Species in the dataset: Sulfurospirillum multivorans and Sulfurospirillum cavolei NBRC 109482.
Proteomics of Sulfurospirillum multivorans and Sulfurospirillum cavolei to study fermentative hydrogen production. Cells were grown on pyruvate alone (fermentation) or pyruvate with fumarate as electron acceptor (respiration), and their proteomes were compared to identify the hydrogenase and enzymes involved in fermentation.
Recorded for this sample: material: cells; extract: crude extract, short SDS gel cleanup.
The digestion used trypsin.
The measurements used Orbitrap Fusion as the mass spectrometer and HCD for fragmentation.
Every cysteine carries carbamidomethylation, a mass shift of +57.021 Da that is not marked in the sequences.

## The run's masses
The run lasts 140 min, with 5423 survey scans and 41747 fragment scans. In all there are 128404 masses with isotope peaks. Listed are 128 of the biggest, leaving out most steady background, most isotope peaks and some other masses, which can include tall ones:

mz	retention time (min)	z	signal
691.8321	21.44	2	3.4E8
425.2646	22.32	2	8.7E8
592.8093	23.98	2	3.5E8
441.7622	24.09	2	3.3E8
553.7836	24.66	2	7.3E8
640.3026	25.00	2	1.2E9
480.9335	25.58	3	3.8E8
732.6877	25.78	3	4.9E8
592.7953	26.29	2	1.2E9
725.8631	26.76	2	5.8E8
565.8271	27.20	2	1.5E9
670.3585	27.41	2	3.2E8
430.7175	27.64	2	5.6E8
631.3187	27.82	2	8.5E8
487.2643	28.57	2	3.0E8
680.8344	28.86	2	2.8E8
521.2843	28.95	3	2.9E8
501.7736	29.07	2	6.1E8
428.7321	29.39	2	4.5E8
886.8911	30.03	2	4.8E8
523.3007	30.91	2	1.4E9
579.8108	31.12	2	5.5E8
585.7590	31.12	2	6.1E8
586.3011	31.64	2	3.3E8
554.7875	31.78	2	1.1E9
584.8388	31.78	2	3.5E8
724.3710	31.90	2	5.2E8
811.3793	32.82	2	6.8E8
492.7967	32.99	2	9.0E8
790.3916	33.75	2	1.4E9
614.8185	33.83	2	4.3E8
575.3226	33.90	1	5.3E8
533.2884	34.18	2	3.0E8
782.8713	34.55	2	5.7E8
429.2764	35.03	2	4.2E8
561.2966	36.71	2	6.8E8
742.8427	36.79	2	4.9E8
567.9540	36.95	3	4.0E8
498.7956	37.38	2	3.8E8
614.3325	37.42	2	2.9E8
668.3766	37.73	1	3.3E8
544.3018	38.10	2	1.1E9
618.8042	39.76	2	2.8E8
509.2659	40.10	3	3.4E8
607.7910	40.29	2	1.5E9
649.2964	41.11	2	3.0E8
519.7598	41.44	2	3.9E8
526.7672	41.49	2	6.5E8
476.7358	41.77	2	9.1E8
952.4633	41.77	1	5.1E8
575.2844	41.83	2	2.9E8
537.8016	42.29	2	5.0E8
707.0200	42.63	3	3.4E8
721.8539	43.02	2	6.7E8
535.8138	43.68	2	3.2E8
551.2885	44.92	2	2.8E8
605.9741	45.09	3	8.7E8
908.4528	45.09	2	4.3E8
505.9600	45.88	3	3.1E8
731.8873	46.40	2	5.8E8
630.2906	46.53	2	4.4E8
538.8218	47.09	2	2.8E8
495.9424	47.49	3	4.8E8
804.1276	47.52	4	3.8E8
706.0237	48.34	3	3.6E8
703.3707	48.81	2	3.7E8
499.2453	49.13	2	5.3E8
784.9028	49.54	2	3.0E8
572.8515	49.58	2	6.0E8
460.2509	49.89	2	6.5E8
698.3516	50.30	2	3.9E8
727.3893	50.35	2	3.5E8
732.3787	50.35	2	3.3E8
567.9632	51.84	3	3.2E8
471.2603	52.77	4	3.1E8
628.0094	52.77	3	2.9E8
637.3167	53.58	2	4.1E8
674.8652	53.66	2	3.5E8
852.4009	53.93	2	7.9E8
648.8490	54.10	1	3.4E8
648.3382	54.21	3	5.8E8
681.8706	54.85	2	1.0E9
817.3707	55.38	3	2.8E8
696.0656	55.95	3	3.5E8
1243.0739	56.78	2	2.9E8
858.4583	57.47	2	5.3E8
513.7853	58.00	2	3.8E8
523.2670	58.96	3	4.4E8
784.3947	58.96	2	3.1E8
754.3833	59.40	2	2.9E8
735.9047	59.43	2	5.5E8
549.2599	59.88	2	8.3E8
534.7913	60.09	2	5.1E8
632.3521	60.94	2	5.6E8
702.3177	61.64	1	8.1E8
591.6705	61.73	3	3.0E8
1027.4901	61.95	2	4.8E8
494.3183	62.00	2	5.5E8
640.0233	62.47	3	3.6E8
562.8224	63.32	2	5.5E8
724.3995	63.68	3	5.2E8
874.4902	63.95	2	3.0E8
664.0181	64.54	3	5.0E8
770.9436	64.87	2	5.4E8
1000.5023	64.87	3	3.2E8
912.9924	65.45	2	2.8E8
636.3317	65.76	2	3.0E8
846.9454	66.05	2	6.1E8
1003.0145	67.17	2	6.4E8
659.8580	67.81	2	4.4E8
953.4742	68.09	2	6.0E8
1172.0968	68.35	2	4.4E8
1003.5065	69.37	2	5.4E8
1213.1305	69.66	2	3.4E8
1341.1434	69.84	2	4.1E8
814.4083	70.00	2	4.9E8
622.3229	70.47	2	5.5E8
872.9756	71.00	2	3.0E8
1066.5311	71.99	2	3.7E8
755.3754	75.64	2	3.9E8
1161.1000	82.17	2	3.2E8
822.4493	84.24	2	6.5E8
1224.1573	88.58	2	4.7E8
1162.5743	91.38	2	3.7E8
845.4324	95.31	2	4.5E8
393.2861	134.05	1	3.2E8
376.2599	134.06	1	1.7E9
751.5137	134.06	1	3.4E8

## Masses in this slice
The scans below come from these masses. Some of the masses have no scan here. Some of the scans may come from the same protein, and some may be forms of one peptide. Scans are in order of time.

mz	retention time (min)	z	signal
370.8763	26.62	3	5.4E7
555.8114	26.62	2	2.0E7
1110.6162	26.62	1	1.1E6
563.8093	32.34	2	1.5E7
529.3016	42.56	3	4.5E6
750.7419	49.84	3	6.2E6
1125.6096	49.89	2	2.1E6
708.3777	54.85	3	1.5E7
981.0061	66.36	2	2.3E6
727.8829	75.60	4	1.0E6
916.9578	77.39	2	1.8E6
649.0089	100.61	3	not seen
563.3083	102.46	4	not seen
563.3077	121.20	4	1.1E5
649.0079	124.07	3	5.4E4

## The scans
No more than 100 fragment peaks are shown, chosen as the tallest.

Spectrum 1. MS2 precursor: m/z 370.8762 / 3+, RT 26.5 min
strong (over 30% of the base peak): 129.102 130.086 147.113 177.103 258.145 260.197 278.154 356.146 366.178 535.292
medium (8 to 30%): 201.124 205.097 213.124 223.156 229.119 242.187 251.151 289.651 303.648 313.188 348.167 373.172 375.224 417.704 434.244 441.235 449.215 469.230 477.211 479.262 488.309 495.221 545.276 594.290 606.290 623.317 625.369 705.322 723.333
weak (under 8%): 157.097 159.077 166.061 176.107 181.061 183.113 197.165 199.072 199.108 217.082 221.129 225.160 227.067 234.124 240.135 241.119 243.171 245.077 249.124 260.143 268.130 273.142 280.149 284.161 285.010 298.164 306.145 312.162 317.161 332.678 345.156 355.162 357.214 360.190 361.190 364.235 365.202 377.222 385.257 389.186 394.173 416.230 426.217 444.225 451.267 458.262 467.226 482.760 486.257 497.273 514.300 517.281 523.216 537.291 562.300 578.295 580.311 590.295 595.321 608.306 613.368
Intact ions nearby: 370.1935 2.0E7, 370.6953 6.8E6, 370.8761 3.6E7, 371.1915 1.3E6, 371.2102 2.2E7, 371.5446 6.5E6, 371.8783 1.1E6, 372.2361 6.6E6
Best candidate: KEDIHIDLK (very high, 99%)
From: Heat shock protein Hsp20 (SMUL_0547, A0AA86AL32)
Peaks accounted for: y1-H2O = 129.102, y1-NH3 = 130.086, y1 = 147.113, b2-H2O = 240.135, b2-NH3 = 241.119, y2-H2O = 242.187, y2-NH3 = 243.171, b2 = 258.145, y2 = 260.197, b5-NH3++ = 303.648, b5++ = 312.162, y5++ = 313.188, b3-H2O = 355.162, b3-NH3 = 356.146, y3-H2O = 357.214, b6-NH3++ = 360.190, internal IHI = 364.235, precursor-NH3+++ = 365.202, internal DIH = 366.178, b3 = 373.172, y3 = 375.224, b7-NH3++ = 417.704, b7++ = 426.217, a4 = 458.262, b4-NH3 = 469.230, internal DIHI = 479.262, b8++ = 482.760, b4 = 486.257, y4 = 488.309, internal EDIH = 495.221, a5 = 595.321, b5-NH3 = 606.290, b5 = 623.317, y5 = 625.369

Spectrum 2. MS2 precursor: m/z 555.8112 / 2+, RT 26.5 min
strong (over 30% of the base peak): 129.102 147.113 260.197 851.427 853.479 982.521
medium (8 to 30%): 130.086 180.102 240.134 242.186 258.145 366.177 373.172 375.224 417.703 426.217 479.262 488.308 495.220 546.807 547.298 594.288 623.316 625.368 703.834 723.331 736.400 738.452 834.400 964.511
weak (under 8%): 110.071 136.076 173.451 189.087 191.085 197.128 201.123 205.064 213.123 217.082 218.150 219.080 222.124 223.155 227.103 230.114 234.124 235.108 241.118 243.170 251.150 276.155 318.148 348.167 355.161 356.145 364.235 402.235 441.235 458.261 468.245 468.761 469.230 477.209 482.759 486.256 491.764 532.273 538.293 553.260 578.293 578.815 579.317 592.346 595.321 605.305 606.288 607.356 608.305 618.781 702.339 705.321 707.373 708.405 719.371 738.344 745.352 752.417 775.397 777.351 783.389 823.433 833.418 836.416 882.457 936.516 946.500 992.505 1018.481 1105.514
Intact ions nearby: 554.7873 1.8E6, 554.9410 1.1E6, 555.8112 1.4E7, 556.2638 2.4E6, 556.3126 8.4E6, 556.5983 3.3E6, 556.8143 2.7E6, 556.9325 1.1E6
Same neutral mass as scan 1, at another charge and at about the same time. Shared peaks include that scan's b5, b7++, b8++, y1, y2, y3, y4 and y5.
Best candidate: KEDIHIDLK (very high, 99%)
From: Heat shock protein Hsp20 (SMUL_0547, A0AA86AL32)
Peaks accounted for: H immonium = 110.071, y1-H2O = 129.102, y1-NH3 = 130.086, y1 = 147.113, internal IH-CO = 223.155, b2-H2O = 240.134, b2-NH3 = 241.118, y2-H2O = 242.186, y2-NH3 = 243.170, internal IH = 251.150, b2 = 258.145, y2 = 260.197, b3-H2O = 355.161, b3-NH3 = 356.145, internal IHI = 364.235, internal DIH = 366.177, b3 = 373.172, y3 = 375.224, b7-NH3++ = 417.703, b7++ = 426.217, a4 = 458.261, b4-H2O = 468.245, b4-NH3 = 469.230, internal DIHI = 479.262, b8++ = 482.759, b4 = 486.256, y4 = 488.308, y8++ = 491.764, internal EDIH = 495.220, precursor-H2O++ = 546.807, precursor-NH3++ = 547.298, a5 = 595.321, b5-H2O = 605.305, b5-NH3 = 606.288, y5-H2O = 607.356, b5 = 623.316, y5 = 625.368, a6 = 708.405, b6-NH3 = 719.371, b6 = 736.400, y6 = 738.452, a7 = 823.433, b7-H2O = 833.418, b7-NH3 = 834.400, b7 = 851.427, y7 = 853.479, a8 = 936.516, b8-H2O = 946.500, b8 = 964.511, y8 = 982.521
Likely interfering peptide: IM(ox)GLMSNEDKANEAK [z=3] - y2 = 218.150, b3 = 318.148, y5 = 532.273, y7 = 775.397, y9 = 1018.481, y10 = 1105.514

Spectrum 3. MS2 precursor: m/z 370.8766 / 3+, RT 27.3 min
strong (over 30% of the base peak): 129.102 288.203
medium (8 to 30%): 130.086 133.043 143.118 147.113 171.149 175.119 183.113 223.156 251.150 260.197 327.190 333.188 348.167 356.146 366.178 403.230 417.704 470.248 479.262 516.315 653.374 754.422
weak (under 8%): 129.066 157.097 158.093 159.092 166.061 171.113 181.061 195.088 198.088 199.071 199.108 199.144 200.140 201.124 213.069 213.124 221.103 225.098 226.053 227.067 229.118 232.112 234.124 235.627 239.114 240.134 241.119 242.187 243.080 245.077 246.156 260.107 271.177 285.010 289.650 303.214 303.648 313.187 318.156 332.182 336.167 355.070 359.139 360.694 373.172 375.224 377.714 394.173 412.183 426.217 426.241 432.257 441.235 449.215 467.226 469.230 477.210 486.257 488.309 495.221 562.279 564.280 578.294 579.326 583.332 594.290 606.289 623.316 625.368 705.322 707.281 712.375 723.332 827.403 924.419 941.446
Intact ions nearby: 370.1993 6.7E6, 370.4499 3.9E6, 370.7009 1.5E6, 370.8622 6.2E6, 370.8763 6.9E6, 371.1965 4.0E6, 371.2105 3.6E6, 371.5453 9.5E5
Same neutral mass as scan 2, in a different charge state. The peaks in common include scan 2's b4, b5, b7++, y1, y2, y3, y4 and y5.
Best candidate: KEDIHIDLK (very high, 99%)
From: Heat shock protein Hsp20 (SMUL_0547, A0AA86AL32)
Peaks accounted for: y1-H2O = 129.102, y1-NH3 = 130.086, y1 = 147.113, b2-H2O = 240.134, b2-NH3 = 241.119, y2-H2O = 242.187, y2 = 260.197, b5-NH3++ = 303.648, y5++ = 313.187, b3-NH3 = 356.146, b3 = 373.172, y3 = 375.224, b7-NH3++ = 417.704, b7++ = 426.217, b4-NH3 = 469.230, b4 = 486.257, y4 = 488.309, b5-NH3 = 606.289, b5 = 623.316, y5 = 625.368

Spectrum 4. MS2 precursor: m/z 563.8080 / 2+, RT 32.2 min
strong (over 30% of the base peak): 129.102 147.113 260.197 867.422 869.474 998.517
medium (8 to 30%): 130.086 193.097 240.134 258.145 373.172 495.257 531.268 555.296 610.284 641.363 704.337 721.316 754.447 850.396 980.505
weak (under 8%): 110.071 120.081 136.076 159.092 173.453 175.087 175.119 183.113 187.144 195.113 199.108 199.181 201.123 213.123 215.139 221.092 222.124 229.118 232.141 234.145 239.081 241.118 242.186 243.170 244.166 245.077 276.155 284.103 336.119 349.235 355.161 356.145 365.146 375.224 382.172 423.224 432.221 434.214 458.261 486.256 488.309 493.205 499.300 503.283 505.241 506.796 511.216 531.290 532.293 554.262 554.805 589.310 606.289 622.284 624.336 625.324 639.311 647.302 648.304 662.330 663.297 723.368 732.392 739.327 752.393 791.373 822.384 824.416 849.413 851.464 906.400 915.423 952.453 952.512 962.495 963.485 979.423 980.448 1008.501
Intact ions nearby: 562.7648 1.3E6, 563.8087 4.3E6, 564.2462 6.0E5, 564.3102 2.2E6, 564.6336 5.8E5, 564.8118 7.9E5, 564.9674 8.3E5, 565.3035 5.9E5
Against scan 3, the neutral mass is about 15.99 Da heavier. Shared peaks include scan 3's b3, b4, y1, y2, y3 and y4. Shifted by that mass, divided by the ion's charge: scan 3's b5 to 639.311, b7++ to 434.214, y5 to 641.363.
Best candidate: KEDIH(ox)IDLK (high, 90%)
From: Heat shock protein Hsp20 (SMUL_0547, A0AA86AL32)
Peaks accounted for: H immonium = 110.071, y1-H2O = 129.102, y1-NH3 = 130.086, y1 = 147.113, internal DI-CO = 201.123, internal DI = 229.118, b2-H2O = 240.134, b2-NH3 = 241.118, y2-H2O = 242.186, y2-NH3 = 243.170, internal ED = 245.077, b2 = 258.145, y2 = 260.197, b3-H2O = 355.161, b3-NH3 = 356.145, b3 = 373.172, y3 = 375.224, internal DIH(ox) = 382.172, b7++ = 434.214, a4 = 458.261, b4 = 486.256, y4 = 488.309, internal DIH(ox)I = 495.257, internal EDIH(ox) = 511.216, precursor-H2O++ = 554.805, precursor-NH3++ = 555.296, b5-NH3 = 622.284, y5-NH3 = 624.336, b5 = 639.311, y5 = 641.363, b6 = 752.393, y6 = 754.447, b7-H2O = 849.413, b7-NH3 = 850.396, y7-H2O = 851.464, b7 = 867.422, y7 = 869.474, a8 = 952.512, b8-H2O = 962.495, b8-NH3 = 963.485, b8 = 980.505, y8 = 998.517

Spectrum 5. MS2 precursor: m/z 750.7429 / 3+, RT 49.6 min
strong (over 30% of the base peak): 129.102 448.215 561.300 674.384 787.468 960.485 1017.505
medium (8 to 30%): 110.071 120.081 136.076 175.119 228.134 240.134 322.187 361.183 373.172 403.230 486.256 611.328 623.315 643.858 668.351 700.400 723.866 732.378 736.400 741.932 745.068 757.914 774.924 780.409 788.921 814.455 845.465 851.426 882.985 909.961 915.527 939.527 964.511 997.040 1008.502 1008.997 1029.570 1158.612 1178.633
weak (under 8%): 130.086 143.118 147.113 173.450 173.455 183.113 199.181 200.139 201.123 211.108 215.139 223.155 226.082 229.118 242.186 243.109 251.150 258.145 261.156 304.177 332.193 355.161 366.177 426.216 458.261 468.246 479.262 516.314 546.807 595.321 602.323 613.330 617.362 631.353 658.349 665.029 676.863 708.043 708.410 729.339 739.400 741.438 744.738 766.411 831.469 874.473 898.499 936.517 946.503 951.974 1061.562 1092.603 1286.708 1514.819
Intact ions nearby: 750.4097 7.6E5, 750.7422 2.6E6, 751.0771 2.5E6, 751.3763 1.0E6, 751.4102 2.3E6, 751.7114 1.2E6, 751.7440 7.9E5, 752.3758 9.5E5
Relative to scan 3, the neutral mass is about 1139.60 Da heavier. Shared peaks include scan 3's b3, b4, b5 and b7++. Shifted by that mass, divided by the ion's charge: that scan's y1 to 1286.708 (y11 here), y3 to 1514.819 (y13 here), y5++ to 882.985 (y15++ here).
Best candidate: KEDIHIDLKENQIIISGER (moderate, 70%); else KEDIHIDLKENQLIISGER (very low, 30%)
From: Heat shock protein Hsp20 (SMUL_0547, A0AA86AL32)
Peaks accounted for (best match): H immonium = 110.071, y1 = 175.119, internal IS-H2O = 183.113, internal IS = 201.123, internal IH-CO = 223.155, internal DI = 229.118, b2-H2O = 240.134, internal LK = 242.186, internal NQ = 243.109, internal IH = 251.150, b2 = 258.145, b3-H2O = 355.161, y3 = 361.183, internal DIH = 366.177, b3 = 373.172, b7++ = 426.216, y4 = 448.215, a4 = 458.261, b4-H2O = 468.246, internal DIHI = 479.262, b4 = 486.256, b9++ = 546.807, y5 = 561.300, a5 = 595.321, b10-H2O++ = 602.323, b10++ = 611.328, b5 = 623.315, y11++ = 643.858, y17+++ = 665.029, b11++ = 668.351, y6 = 674.384, y12++ = 700.400, y18+++ = 708.043, a6 = 708.410, b12-NH3++ = 723.866, b12++ = 732.378, b6 = 736.400, precursor-H2O+++ = 744.738, precursor-NH3+++ = 745.068, y13++ = 757.914, b13-NH3++ = 780.409, y7 = 787.468, b13++ = 788.921, y14++ = 814.455, b14++ = 845.465, b7 = 851.426, y15-NH3++ = 874.473, y15++ = 882.985, y8-NH3 = 898.499, y8 = 915.527, b16-H2O++ = 936.517, y16++ = 939.527, b8-H2O = 946.503, b8 = 964.511, y17++ = 997.040, y9 = 1029.570, y18++ = 1061.562, b9 = 1092.603, y10 = 1158.612, y11 = 1286.708, y13 = 1514.819

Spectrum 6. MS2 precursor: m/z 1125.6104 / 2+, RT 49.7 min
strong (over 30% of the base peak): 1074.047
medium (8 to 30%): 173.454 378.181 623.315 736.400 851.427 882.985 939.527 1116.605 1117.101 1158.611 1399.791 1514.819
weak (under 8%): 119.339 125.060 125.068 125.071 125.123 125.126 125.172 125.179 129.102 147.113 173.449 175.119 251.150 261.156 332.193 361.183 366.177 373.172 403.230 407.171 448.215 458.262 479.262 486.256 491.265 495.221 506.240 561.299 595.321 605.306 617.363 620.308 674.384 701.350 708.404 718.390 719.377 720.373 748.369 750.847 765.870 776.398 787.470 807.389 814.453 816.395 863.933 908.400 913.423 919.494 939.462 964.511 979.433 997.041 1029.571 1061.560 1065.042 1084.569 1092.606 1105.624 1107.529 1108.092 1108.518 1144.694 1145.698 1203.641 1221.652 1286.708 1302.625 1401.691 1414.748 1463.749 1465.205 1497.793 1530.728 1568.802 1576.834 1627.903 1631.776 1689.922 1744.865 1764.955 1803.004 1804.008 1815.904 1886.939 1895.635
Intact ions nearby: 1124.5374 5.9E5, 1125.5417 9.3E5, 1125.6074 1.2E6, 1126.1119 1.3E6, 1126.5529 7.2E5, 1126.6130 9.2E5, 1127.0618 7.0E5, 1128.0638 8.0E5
Relative to scan 3, this peptide measures about 1139.60 Da heavier. Shared peaks include scan 3's b3, b4 and b5. Moved by the same mass: scan 3's y1 to 1286.708 (y11 here), y2 to 1399.791 (y12 here), y3 to 1514.819 (y13 here), y4 to 1627.903 (y14 here), y5 to 1764.955 (y15 here).
Best candidate: KEDIHIDLKENQIIISGER (moderate, 70%); else KEDIHIDLKENQLIISGER (very low, 30%)
From: Heat shock protein Hsp20 (SMUL_0547, A0AA86AL32)
Peaks accounted for (best match): y1 = 175.119, internal IH = 251.150, y3 = 361.183, internal DIH = 366.177, b3 = 373.172, y4 = 448.215, a4 = 458.262, internal DIHI = 479.262, b4 = 486.256, internal EDIH = 495.221, y5 = 561.299, a5 = 595.321, b5-H2O = 605.306, b5 = 623.315, y6 = 674.384, a6 = 708.404, b6-H2O = 718.390, b6-NH3 = 719.377, b6 = 736.400, y7 = 787.470, y14++ = 814.453, b7 = 851.427, y15++ = 882.985, y16++ = 939.527, b8 = 964.511, y17++ = 997.041, y9 = 1029.571, y18++ = 1061.560, b9 = 1092.606, precursor-H2O++ = 1116.605, precursor-NH3++ = 1117.101, y10 = 1158.611, b10-H2O = 1203.641, b10 = 1221.652, y11 = 1286.708, y12 = 1399.791, b12 = 1463.749, y13-NH3 = 1497.793, y13 = 1514.819, b13 = 1576.834, y14 = 1627.903, b14 = 1689.922, y15 = 1764.955, b15 = 1803.004, b15 M+1 = 1804.008

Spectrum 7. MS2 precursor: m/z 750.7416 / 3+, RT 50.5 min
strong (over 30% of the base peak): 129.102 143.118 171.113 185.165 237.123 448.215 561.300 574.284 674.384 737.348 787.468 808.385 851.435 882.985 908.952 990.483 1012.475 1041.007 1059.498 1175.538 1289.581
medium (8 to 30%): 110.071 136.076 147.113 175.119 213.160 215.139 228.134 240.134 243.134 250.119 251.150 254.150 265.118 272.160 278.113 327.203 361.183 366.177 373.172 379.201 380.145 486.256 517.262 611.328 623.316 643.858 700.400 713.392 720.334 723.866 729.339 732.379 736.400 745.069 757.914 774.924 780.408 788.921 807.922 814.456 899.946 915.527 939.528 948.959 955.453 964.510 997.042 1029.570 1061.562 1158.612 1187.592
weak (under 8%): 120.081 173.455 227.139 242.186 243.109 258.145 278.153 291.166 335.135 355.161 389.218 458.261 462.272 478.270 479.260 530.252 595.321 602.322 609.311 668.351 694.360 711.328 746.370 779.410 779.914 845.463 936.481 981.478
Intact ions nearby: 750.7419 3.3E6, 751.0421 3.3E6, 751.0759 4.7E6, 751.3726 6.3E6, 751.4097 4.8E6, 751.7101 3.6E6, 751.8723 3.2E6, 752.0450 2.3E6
Compared with scan 3, the neutral mass is about 1139.59 Da heavier. The peaks in common include scan 3's b3, b4 and b5. Moved by the same mass, divided by the ion's charge: scan 3's y5++ to 882.985 (y15++ here).
Best candidate: KEDIHIDLKENQIIISGER (moderate, 70%); else KEDIHIDLKENQLIISGER (very low, 30%)
From: Heat shock protein Hsp20 (SMUL_0547, A0AA86AL32)
Peaks accounted for (best match): H immonium = 110.071, y1 = 175.119, b2-H2O = 240.134, b2 = 258.145, b3-H2O = 355.161, y3 = 361.183, internal DIH = 366.177, b3 = 373.172, y4 = 448.215, a4 = 458.261, internal DIHI = 479.260, b4 = 486.256, y5 = 561.300, a5 = 595.321, b10-H2O++ = 602.322, b10++ = 611.328, b5 = 623.316, y11++ = 643.858, b11++ = 668.351, y6 = 674.384, y12++ = 700.400, b12-NH3++ = 723.866, b12++ = 732.379, b6 = 736.400, precursor-NH3+++ = 745.069, y13++ = 757.914, b13-H2O++ = 779.914, b13-NH3++ = 780.408, y7 = 787.468, b13++ = 788.921, y14++ = 814.456, b14++ = 845.463, b7 = 851.435, y15++ = 882.985, y8 = 915.527, y16++ = 939.528, b8 = 964.510, y17++ = 997.042, y9 = 1029.570, y18++ = 1061.562, y10 = 1158.612

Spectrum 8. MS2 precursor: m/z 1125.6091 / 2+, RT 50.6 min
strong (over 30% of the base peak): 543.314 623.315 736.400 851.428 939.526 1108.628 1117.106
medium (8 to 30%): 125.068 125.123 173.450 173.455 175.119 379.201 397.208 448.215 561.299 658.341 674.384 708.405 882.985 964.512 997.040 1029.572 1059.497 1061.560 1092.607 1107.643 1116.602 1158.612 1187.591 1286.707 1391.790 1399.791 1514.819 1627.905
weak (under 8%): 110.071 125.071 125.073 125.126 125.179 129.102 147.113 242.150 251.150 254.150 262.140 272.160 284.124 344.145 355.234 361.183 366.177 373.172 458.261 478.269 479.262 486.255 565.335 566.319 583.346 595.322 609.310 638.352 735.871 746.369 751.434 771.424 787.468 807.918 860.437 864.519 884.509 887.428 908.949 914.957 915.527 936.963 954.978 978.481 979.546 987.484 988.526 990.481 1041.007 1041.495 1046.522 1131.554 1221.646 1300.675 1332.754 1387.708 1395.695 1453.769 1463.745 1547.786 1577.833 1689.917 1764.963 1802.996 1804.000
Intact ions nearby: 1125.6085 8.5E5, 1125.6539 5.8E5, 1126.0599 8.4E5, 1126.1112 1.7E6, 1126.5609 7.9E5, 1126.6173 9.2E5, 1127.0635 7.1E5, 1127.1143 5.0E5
Compared with scan 3, the neutral mass is about 1139.60 Da heavier. The peaks in common include scan 3's b3, b4 and b5. Moved by the same mass: that scan's y1 to 1286.707 (y11 here), y2 to 1399.791 (y12 here), y3 to 1514.819 (y13 here), y4 to 1627.905 (y14 here), y5 to 1764.963 (y15 here).
Best candidate: KEDIHIDLKENQIIISGER (moderate, 70%); else KEDIHIDLKENQLIISGER (very low, 30%)
From: Heat shock protein Hsp20 (SMUL_0547, A0AA86AL32)
Peaks accounted for (best match): H immonium = 110.071, y1 = 175.119, internal QI = 242.150, internal IH = 251.150, internal QII = 355.234, y3 = 361.183, internal DIH = 366.177, b3 = 373.172, y4 = 448.215, a4 = 458.261, internal DIHI = 479.262, b4 = 486.255, y5 = 561.299, a5 = 595.322, b5 = 623.315, y6 = 674.384, a6 = 708.405, b6 = 736.400, y7 = 787.468, b7 = 851.428, y15++ = 882.985, y8 = 915.527, y16++ = 939.526, b8 = 964.512, y17-NH3++ = 988.526, y17++ = 997.040, y9 = 1029.572, y18++ = 1061.560, b9 = 1092.607, precursor-H2O++ = 1116.602, precursor-H2O++ M+1 = 1117.106, y10 = 1158.612, b10 = 1221.646, y11 = 1286.707, y12 = 1399.791, b12 = 1463.745, y13 = 1514.819, y14 = 1627.905, b14 = 1689.917, y15 = 1764.963, b15 = 1802.996, b15 M+1 = 1804.000

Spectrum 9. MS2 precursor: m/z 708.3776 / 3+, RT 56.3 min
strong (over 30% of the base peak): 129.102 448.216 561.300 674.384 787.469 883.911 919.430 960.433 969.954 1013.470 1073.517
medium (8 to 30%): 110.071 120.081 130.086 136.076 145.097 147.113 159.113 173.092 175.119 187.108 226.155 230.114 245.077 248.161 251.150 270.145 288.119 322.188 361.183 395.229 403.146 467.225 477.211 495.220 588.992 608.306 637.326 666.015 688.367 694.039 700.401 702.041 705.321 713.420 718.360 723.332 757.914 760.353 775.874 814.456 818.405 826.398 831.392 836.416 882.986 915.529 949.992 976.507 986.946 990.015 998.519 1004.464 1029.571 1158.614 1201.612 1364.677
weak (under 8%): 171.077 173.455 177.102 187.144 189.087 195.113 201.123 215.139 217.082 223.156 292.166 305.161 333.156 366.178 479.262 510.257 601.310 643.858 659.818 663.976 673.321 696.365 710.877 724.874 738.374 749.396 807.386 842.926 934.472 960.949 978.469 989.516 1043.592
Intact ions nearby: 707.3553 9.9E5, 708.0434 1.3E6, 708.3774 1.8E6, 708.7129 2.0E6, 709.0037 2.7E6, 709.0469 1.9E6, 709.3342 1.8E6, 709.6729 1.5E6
Best candidate: EDIHIDLKENQIIISGER picked at isotope +1 (moderate, 80%); else EDIHIDLKENQLIISGER picked at isotope +1 (very low, 20%)
From: Heat shock protein Hsp20 (SMUL_0547, A0AA86AL32)
Peaks accounted for (best match): H immonium = 110.071, y1 = 175.119, a2 = 217.082, b2 = 245.077, y3 = 361.183, internal DIH = 366.178, y4 = 448.216, a4 = 467.225, b4-H2O = 477.211, internal DIHI = 479.262, b4 = 495.220, y5 = 561.300, y15+++ = 588.992, b5 = 608.306, y11++ = 643.858, b11-NH3++ = 659.818, y6 = 674.384, y12++ = 700.401, precursor-H2O+++ = 702.041, b6-H2O = 705.321, b6 = 723.332, b12++ = 724.874, y13-NH3++ = 749.396, y13++ = 757.914, y7 = 787.469, y14++ = 814.456, b7-H2O = 818.405, b7 = 836.416, y15++ = 882.986, y8 = 915.529, y9 = 1029.571, y10 = 1158.614

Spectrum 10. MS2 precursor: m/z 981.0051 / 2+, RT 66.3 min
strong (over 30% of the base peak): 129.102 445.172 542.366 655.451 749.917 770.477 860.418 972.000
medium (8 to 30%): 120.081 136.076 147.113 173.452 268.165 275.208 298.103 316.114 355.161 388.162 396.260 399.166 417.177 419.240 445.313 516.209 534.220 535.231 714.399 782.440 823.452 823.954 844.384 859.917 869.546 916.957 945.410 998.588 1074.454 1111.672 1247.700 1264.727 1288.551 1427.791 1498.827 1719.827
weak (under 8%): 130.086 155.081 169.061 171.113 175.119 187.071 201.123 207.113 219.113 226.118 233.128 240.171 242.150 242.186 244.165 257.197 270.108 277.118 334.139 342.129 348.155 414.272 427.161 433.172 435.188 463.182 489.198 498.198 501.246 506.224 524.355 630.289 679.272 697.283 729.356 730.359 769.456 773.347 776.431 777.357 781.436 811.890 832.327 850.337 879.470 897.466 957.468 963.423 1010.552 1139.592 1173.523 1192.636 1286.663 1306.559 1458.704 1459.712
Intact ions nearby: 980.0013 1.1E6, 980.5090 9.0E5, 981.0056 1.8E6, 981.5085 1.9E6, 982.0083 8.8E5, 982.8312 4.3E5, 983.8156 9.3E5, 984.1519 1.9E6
Best candidate: EGEFAYH(ox)IEVDLPGIKK (high, 90%)
From: Heat shock protein Hsp20 (SMUL_0547, A0AA86AL32)
Peaks accounted for: F immonium = 120.081, y1-H2O = 129.102, y1-NH3 = 130.086, Y immonium = 136.076, y1 = 147.113, internal PG = 155.081, b2-H2O = 169.061, internal GI = 171.113, b2 = 187.071, internal FA = 219.113, internal IK = 242.186, y2-H2O = 257.197, internal LPG = 268.165, y2 = 275.208, internal EF = 277.118, b3-H2O = 298.103, b3 = 316.114, internal GEF = 334.139, internal EFA = 348.155, internal AYH(ox) = 388.162, internal PGIK = 396.260, a4 = 435.188, b4-H2O = 445.172, y4 = 445.313, b4 = 463.182, internal AYH(ox)I = 501.246, a5 = 506.224, b5-H2O = 516.209, b5 = 534.220, internal FAYH(ox) = 535.231, y5 = 542.366, y6 = 655.451, b6-H2O = 679.272, b6 = 697.283, y12++ = 714.399, y13++ = 749.917, y7 = 770.477, y14++ = 823.452, y14++ M+1 = 823.954, b7-H2O = 832.327, b7 = 850.337, y8 = 869.546, b8-H2O = 945.410, b8 = 963.423, precursor-H2O++ = 972.000, y9 = 998.588, b9-H2O = 1074.454, y10 = 1111.672, b10-H2O = 1173.523, y11-NH3 = 1247.700, y11 = 1264.727, b11-H2O = 1288.551, b11 = 1306.559, y12 = 1427.791, y13 = 1498.827

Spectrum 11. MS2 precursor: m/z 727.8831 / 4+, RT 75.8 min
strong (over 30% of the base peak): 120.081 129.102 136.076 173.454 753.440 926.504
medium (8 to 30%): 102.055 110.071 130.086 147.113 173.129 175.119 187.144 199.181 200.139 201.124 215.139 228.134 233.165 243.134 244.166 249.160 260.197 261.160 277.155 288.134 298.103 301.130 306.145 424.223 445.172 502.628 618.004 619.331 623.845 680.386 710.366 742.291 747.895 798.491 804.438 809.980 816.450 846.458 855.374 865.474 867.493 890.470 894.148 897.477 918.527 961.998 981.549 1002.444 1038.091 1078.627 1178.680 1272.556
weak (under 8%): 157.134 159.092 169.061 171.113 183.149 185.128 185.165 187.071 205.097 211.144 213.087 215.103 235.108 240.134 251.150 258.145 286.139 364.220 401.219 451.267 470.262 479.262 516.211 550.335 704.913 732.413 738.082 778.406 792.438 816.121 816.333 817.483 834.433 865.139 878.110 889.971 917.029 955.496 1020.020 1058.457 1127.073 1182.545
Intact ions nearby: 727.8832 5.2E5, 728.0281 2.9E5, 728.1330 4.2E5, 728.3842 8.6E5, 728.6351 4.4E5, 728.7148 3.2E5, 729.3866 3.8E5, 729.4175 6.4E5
Best candidate: EGEFAYHIEVDLPGIKKEDIHIDLK (very high, 99%)
From: Heat shock protein Hsp20 (SMUL_0547, A0AA86AL32)
Peaks accounted for: a1 = 102.055, H immonium = 110.071, F immonium = 120.081, y1-H2O = 129.102, y1-NH3 = 130.086, Y immonium = 136.076, y1 = 147.113, b2-H2O = 169.061, b2 = 187.071, y2 = 260.197, b3-H2O = 298.103, b4-H2O = 445.172, y11+++ = 451.267, internal HIEV = 479.262, y13+++ = 502.628, b5-H2O = 516.211, y12++ = 704.913, y19+++ = 738.082, y13++ = 753.440, y20+++ = 792.438, y14++ = 809.980, y21+++ = 816.121, b7-H2O = 816.333, y21+++ M+1 = 816.450, y22+++ = 865.139, y22+++ M+1 = 865.474, y15++ = 867.493, y16++ = 917.029, b17-NH3++ = 955.496, y17++ = 981.549, y18++ = 1038.091, b9-H2O = 1058.457, b11-H2O = 1272.556

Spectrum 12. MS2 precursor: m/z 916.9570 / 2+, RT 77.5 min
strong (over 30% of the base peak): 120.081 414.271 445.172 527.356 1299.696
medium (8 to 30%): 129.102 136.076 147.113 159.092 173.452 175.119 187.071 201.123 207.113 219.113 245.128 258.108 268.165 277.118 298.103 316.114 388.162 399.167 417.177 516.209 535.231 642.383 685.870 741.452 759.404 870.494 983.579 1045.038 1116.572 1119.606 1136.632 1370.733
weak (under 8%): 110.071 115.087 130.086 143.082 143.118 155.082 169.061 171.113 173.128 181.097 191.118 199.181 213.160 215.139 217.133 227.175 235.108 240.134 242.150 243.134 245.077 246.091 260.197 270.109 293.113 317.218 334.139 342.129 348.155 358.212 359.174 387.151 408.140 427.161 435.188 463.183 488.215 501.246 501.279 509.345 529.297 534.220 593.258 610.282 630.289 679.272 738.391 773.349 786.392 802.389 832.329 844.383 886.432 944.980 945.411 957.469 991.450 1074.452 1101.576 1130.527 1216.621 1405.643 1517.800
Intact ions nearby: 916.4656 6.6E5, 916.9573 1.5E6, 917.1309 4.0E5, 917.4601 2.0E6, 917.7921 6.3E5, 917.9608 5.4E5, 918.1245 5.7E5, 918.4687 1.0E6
Against scan 10, this peptide measures about 128.10 Da lighter. Recurring here: that scan's b2, b3, b4, b5 and y1. Moved by the same mass: that scan's y4 to 317.218 (y3 here), y5 to 414.271 (y4 here), y6 to 527.356 (y5 here), y7 to 642.383 (y6 here), y8 to 741.452 (y7 here).
Best candidate: EGEFAYH(ox)IEVDLPGIK (high, 90%)
From: Heat shock protein Hsp20 (SMUL_0547, A0AA86AL32)
Peaks accounted for: H immonium = 110.071, F immonium = 120.081, y1-H2O = 129.102, y1-NH3 = 130.086, Y immonium = 136.076, internal GI-CO = 143.118, y1 = 147.113, internal PG = 155.082, b2-H2O = 169.061, internal GI = 171.113, b2 = 187.071, internal FA-CO = 191.118, internal AY-CO = 207.113, internal IE-CO = 215.139, internal FA = 219.113, internal AY = 235.108, internal IE = 243.134, y2 = 260.197, internal LPG = 268.165, internal EF = 277.118, b3-H2O = 298.103, b3 = 316.114, y3 = 317.218, internal GEF = 334.139, internal EFA = 348.155, internal AYH(ox) = 388.162, y4 = 414.271, a4 = 435.188, b4-H2O = 445.172, b4 = 463.183, internal AYH(ox)I = 501.246, b5-H2O = 516.209, y5 = 527.356, b5 = 534.220, internal FAYH(ox) = 535.231, y6 = 642.383, b6-H2O = 679.272, y12++ = 685.870, y7 = 741.452, y13++ = 759.404, b7-H2O = 832.329, y8 = 870.494, b8-H2O = 945.411, y9 = 983.579, b9-H2O = 1074.452, y10-NH3 = 1119.606, y10 = 1136.632, y11 = 1299.696, y12 = 1370.733, y13 = 1517.800

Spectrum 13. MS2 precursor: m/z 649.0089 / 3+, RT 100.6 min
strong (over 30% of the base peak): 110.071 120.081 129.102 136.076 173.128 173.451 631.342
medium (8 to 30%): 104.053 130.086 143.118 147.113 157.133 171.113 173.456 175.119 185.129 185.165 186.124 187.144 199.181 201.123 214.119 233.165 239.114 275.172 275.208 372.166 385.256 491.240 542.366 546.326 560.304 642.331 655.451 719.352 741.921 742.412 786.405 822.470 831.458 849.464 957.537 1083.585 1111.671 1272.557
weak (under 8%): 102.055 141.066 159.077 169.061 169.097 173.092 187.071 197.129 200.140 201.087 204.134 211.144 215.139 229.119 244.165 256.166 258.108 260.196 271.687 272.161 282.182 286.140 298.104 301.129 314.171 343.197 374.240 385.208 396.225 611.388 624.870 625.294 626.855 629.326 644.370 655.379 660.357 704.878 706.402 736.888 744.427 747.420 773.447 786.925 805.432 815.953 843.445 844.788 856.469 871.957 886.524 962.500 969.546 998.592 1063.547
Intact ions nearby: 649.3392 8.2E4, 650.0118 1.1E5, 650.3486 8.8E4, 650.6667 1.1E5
Relative to scan 10, the neutral mass is about 15.99 Da lighter. Shared peaks include that scan's b2, y1, y2, y5, y6, y9 and y10. Shifted by that mass, divided by the ion's charge: that scan's y12++ to 706.402, y13++ to 741.921.
Best candidate: EGEFAYHIEVDLPGIKK (very high, 99%)
From: Heat shock protein Hsp20 (SMUL_0547, A0AA86AL32)
Peaks accounted for: a1 = 102.055, H immonium = 110.071, F immonium = 120.081, y1-H2O = 129.102, y1-NH3 = 130.086, Y immonium = 136.076, y1 = 147.113, a2 = 159.077, b2-H2O = 169.061, b2 = 187.071, y5++ = 271.687, y2 = 275.208, b3-H2O = 298.104, internal AYH = 372.166, y5 = 542.366, y11++ = 624.870, y6 = 655.451, y12++ = 706.402, y13++ = 741.921, y9 = 998.592, y10 = 1111.671, b11-H2O = 1272.557

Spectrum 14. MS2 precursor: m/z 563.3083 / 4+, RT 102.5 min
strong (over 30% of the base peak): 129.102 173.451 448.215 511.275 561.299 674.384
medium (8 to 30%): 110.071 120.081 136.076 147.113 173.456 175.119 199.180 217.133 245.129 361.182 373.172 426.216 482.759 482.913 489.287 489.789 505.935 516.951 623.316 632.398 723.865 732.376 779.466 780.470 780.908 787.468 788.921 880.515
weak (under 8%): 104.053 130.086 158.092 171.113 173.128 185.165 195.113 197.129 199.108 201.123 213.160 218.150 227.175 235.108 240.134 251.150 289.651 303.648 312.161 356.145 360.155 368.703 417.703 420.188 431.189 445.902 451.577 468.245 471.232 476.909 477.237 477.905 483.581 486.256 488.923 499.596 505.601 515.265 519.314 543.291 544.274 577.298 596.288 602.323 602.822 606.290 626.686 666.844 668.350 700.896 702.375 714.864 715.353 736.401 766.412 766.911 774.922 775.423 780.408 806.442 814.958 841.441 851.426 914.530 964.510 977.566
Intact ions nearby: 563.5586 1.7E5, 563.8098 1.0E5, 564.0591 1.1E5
Compared with scan 3, this peptide measures about 1139.60 Da heavier. Shared peaks include that scan's b3, b4, b5 and b7++.
Best candidate: KEDIHIDLKENQIIISGER (moderate, 70%); else KEDIHIDLKENQLIISGER (very low, 30%)
From: Heat shock protein Hsp20 (SMUL_0547, A0AA86AL32)
Peaks accounted for (best match): H immonium = 110.071, y1-NH3 = 158.092, internal IS-CO = 173.128, y1 = 175.119, internal II-CO = 199.180, internal IS = 201.123, internal II = 227.175, b2-H2O = 240.134, internal IH = 251.150, b5-NH3++ = 303.648, b5++ = 312.161, b3-NH3 = 356.145, y3 = 361.182, b6++ = 368.703, b3 = 373.172, b7-NH3++ = 417.703, b7++ = 426.216, y4-NH3 = 431.189, b11+++ = 445.902, y4 = 448.215, b4-H2O = 468.245, b8++ = 482.759, b4 = 486.256, y5-H2O = 543.291, y5-NH3 = 544.274, y5 = 561.299, b10-H2O++ = 602.323, b10-H2O++ M+1 = 602.822, b5-NH3 = 606.290, b5 = 623.316, y16+++ = 626.686, b11++ = 668.350, y6 = 674.384, b12-NH3++ = 723.865, b12++ = 732.376, b6 = 736.401, b13-NH3++ = 780.408, b13-NH3++ M+1 = 780.908, y7 = 787.468, b13++ = 788.921, b7 = 851.426, b8 = 964.510

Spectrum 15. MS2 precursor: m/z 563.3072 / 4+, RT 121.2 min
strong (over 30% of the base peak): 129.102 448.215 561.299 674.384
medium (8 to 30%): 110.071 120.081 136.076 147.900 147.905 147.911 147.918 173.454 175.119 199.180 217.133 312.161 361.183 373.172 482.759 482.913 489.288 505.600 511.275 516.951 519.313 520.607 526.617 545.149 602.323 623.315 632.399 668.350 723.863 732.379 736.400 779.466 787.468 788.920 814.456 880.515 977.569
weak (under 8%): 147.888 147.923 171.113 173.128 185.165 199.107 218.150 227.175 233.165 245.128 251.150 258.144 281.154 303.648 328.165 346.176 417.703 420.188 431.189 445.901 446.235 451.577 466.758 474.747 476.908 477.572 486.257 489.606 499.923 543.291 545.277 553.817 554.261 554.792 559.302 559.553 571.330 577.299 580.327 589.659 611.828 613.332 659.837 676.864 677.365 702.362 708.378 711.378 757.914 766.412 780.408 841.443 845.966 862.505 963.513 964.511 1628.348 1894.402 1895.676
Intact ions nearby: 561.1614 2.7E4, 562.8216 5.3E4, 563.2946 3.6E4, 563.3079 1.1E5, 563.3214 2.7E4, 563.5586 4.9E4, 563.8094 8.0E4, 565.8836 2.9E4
Against scan 3, this peptide measures about 1139.59 Da heavier. The peaks in common include scan 3's b3, b4 and b5.
Best candidate: KEDIHIDLKENQIIISGER (moderate, 70%); else KEDIHIDLKENQLIISGER (very low, 30%)
From: Heat shock protein Hsp20 (SMUL_0547, A0AA86AL32)
Peaks accounted for (best match): H immonium = 110.071, y1 = 175.119, internal II-CO = 199.180, internal II = 227.175, internal IH = 251.150, b2 = 258.144, y5++ = 281.154, b5-NH3++ = 303.648, b5++ = 312.161, y3 = 361.183, b3 = 373.172, b7-NH3++ = 417.703, y4-NH3 = 431.189, b11+++ = 445.901, b11+++ M+1 = 446.235, y4 = 448.215, b8++ = 482.759, b4 = 486.257, y5-H2O = 543.291, y5 = 561.299, b10-H2O++ = 602.323, b5 = 623.315, b11-NH3++ = 659.837, b11++ = 668.350, y6 = 674.384, b12-NH3++ = 723.863, b12++ = 732.379, b6 = 736.400, y13++ = 757.914, b13-NH3++ = 780.408, y7 = 787.468, b13++ = 788.920, y14++ = 814.456, b8 = 964.511

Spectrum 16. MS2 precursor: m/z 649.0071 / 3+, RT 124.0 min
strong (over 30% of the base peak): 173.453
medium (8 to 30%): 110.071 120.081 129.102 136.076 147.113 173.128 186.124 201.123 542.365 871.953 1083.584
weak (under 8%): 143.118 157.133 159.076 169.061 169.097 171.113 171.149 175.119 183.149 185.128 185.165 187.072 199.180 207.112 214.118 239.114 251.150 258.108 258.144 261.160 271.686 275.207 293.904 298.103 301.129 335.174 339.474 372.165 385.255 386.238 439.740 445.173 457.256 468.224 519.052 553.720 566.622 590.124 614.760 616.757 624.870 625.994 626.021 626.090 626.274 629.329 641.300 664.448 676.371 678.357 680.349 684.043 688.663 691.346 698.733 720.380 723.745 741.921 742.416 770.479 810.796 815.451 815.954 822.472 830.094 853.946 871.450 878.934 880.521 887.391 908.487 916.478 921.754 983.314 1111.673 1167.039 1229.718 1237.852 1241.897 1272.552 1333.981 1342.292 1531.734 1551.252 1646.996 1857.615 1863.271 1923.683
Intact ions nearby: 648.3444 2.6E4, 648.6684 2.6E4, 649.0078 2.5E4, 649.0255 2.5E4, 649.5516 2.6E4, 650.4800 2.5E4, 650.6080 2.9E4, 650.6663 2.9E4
Same precursor as scan 13, but 23 min later. Recurring here: scan 13's b2, y1, y2, y5, y5++, y10, y11++ and y13++.
Best candidate: EGEFAYHIEVDLPGIKK (very high, 99%)
From: Heat shock protein Hsp20 (SMUL_0547, A0AA86AL32)
Peaks accounted for: H immonium = 110.071, F immonium = 120.081, y1-H2O = 129.102, Y immonium = 136.076, y1 = 147.113, a2 = 159.076, b2-H2O = 169.061, b2 = 187.072, y5++ = 271.686, y2 = 275.207, b3-H2O = 298.103, internal AYH = 372.165, b4-H2O = 445.173, y5 = 542.365, y11++ = 624.870, y13++ = 741.921, y13++ M+1 = 742.416, y7 = 770.479, y14++ = 815.451, y14++ M+1 = 815.954, y16++ = 908.487, y10 = 1111.673, b11-H2O = 1272.552

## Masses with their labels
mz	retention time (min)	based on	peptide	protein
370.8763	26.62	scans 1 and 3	KEDIHIDLK	Heat shock protein Hsp20 (A0AA86AL32)
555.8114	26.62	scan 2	KEDIHIDLK	Heat shock protein Hsp20 (A0AA86AL32)
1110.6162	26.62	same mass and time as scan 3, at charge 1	KEDIHIDLK	Heat shock protein Hsp20 (A0AA86AL32)
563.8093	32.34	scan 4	KEDIH(ox)IDLK	Heat shock protein Hsp20 (A0AA86AL32)
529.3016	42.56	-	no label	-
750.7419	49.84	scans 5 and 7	KEDIHIDLKENQIIISGER (I or L uncertain)	Heat shock protein Hsp20 (A0AA86AL32)
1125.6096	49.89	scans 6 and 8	KEDIHIDLKENQIIISGER (I or L uncertain)	Heat shock protein Hsp20 (A0AA86AL32)
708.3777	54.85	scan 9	EDIHIDLKENQIIISGER picked at isotope +1 (I or L uncertain)	Heat shock protein Hsp20 (A0AA86AL32)
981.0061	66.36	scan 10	EGEFAYH(ox)IEVDLPGIKK	Heat shock protein Hsp20 (A0AA86AL32)
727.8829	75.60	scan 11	EGEFAYHIEVDLPGIKKEDIHIDLK	Heat shock protein Hsp20 (A0AA86AL32)
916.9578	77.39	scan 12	EGEFAYH(ox)IEVDLPGIK	Heat shock protein Hsp20 (A0AA86AL32)
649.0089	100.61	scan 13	EGEFAYHIEVDLPGIKK	Heat shock protein Hsp20 (A0AA86AL32)
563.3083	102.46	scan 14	KEDIHIDLKENQIIISGER (I or L uncertain)	Heat shock protein Hsp20 (A0AA86AL32)
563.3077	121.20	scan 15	KEDIHIDLKENQIIISGER (I or L uncertain)	Heat shock protein Hsp20 (A0AA86AL32)
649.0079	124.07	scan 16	EGEFAYHIEVDLPGIKK	Heat shock protein Hsp20 (A0AA86AL32)

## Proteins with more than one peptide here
- Scans 1, 2, 3, 4, 5, 6, 7, 8, 9, 10, 11, 12, 13, 14, 15 and 16: 6 peptides of Heat shock protein Hsp20 (SMUL_0547, A0AA86AL32). These scans cover residues 43-77 of its 142 residues.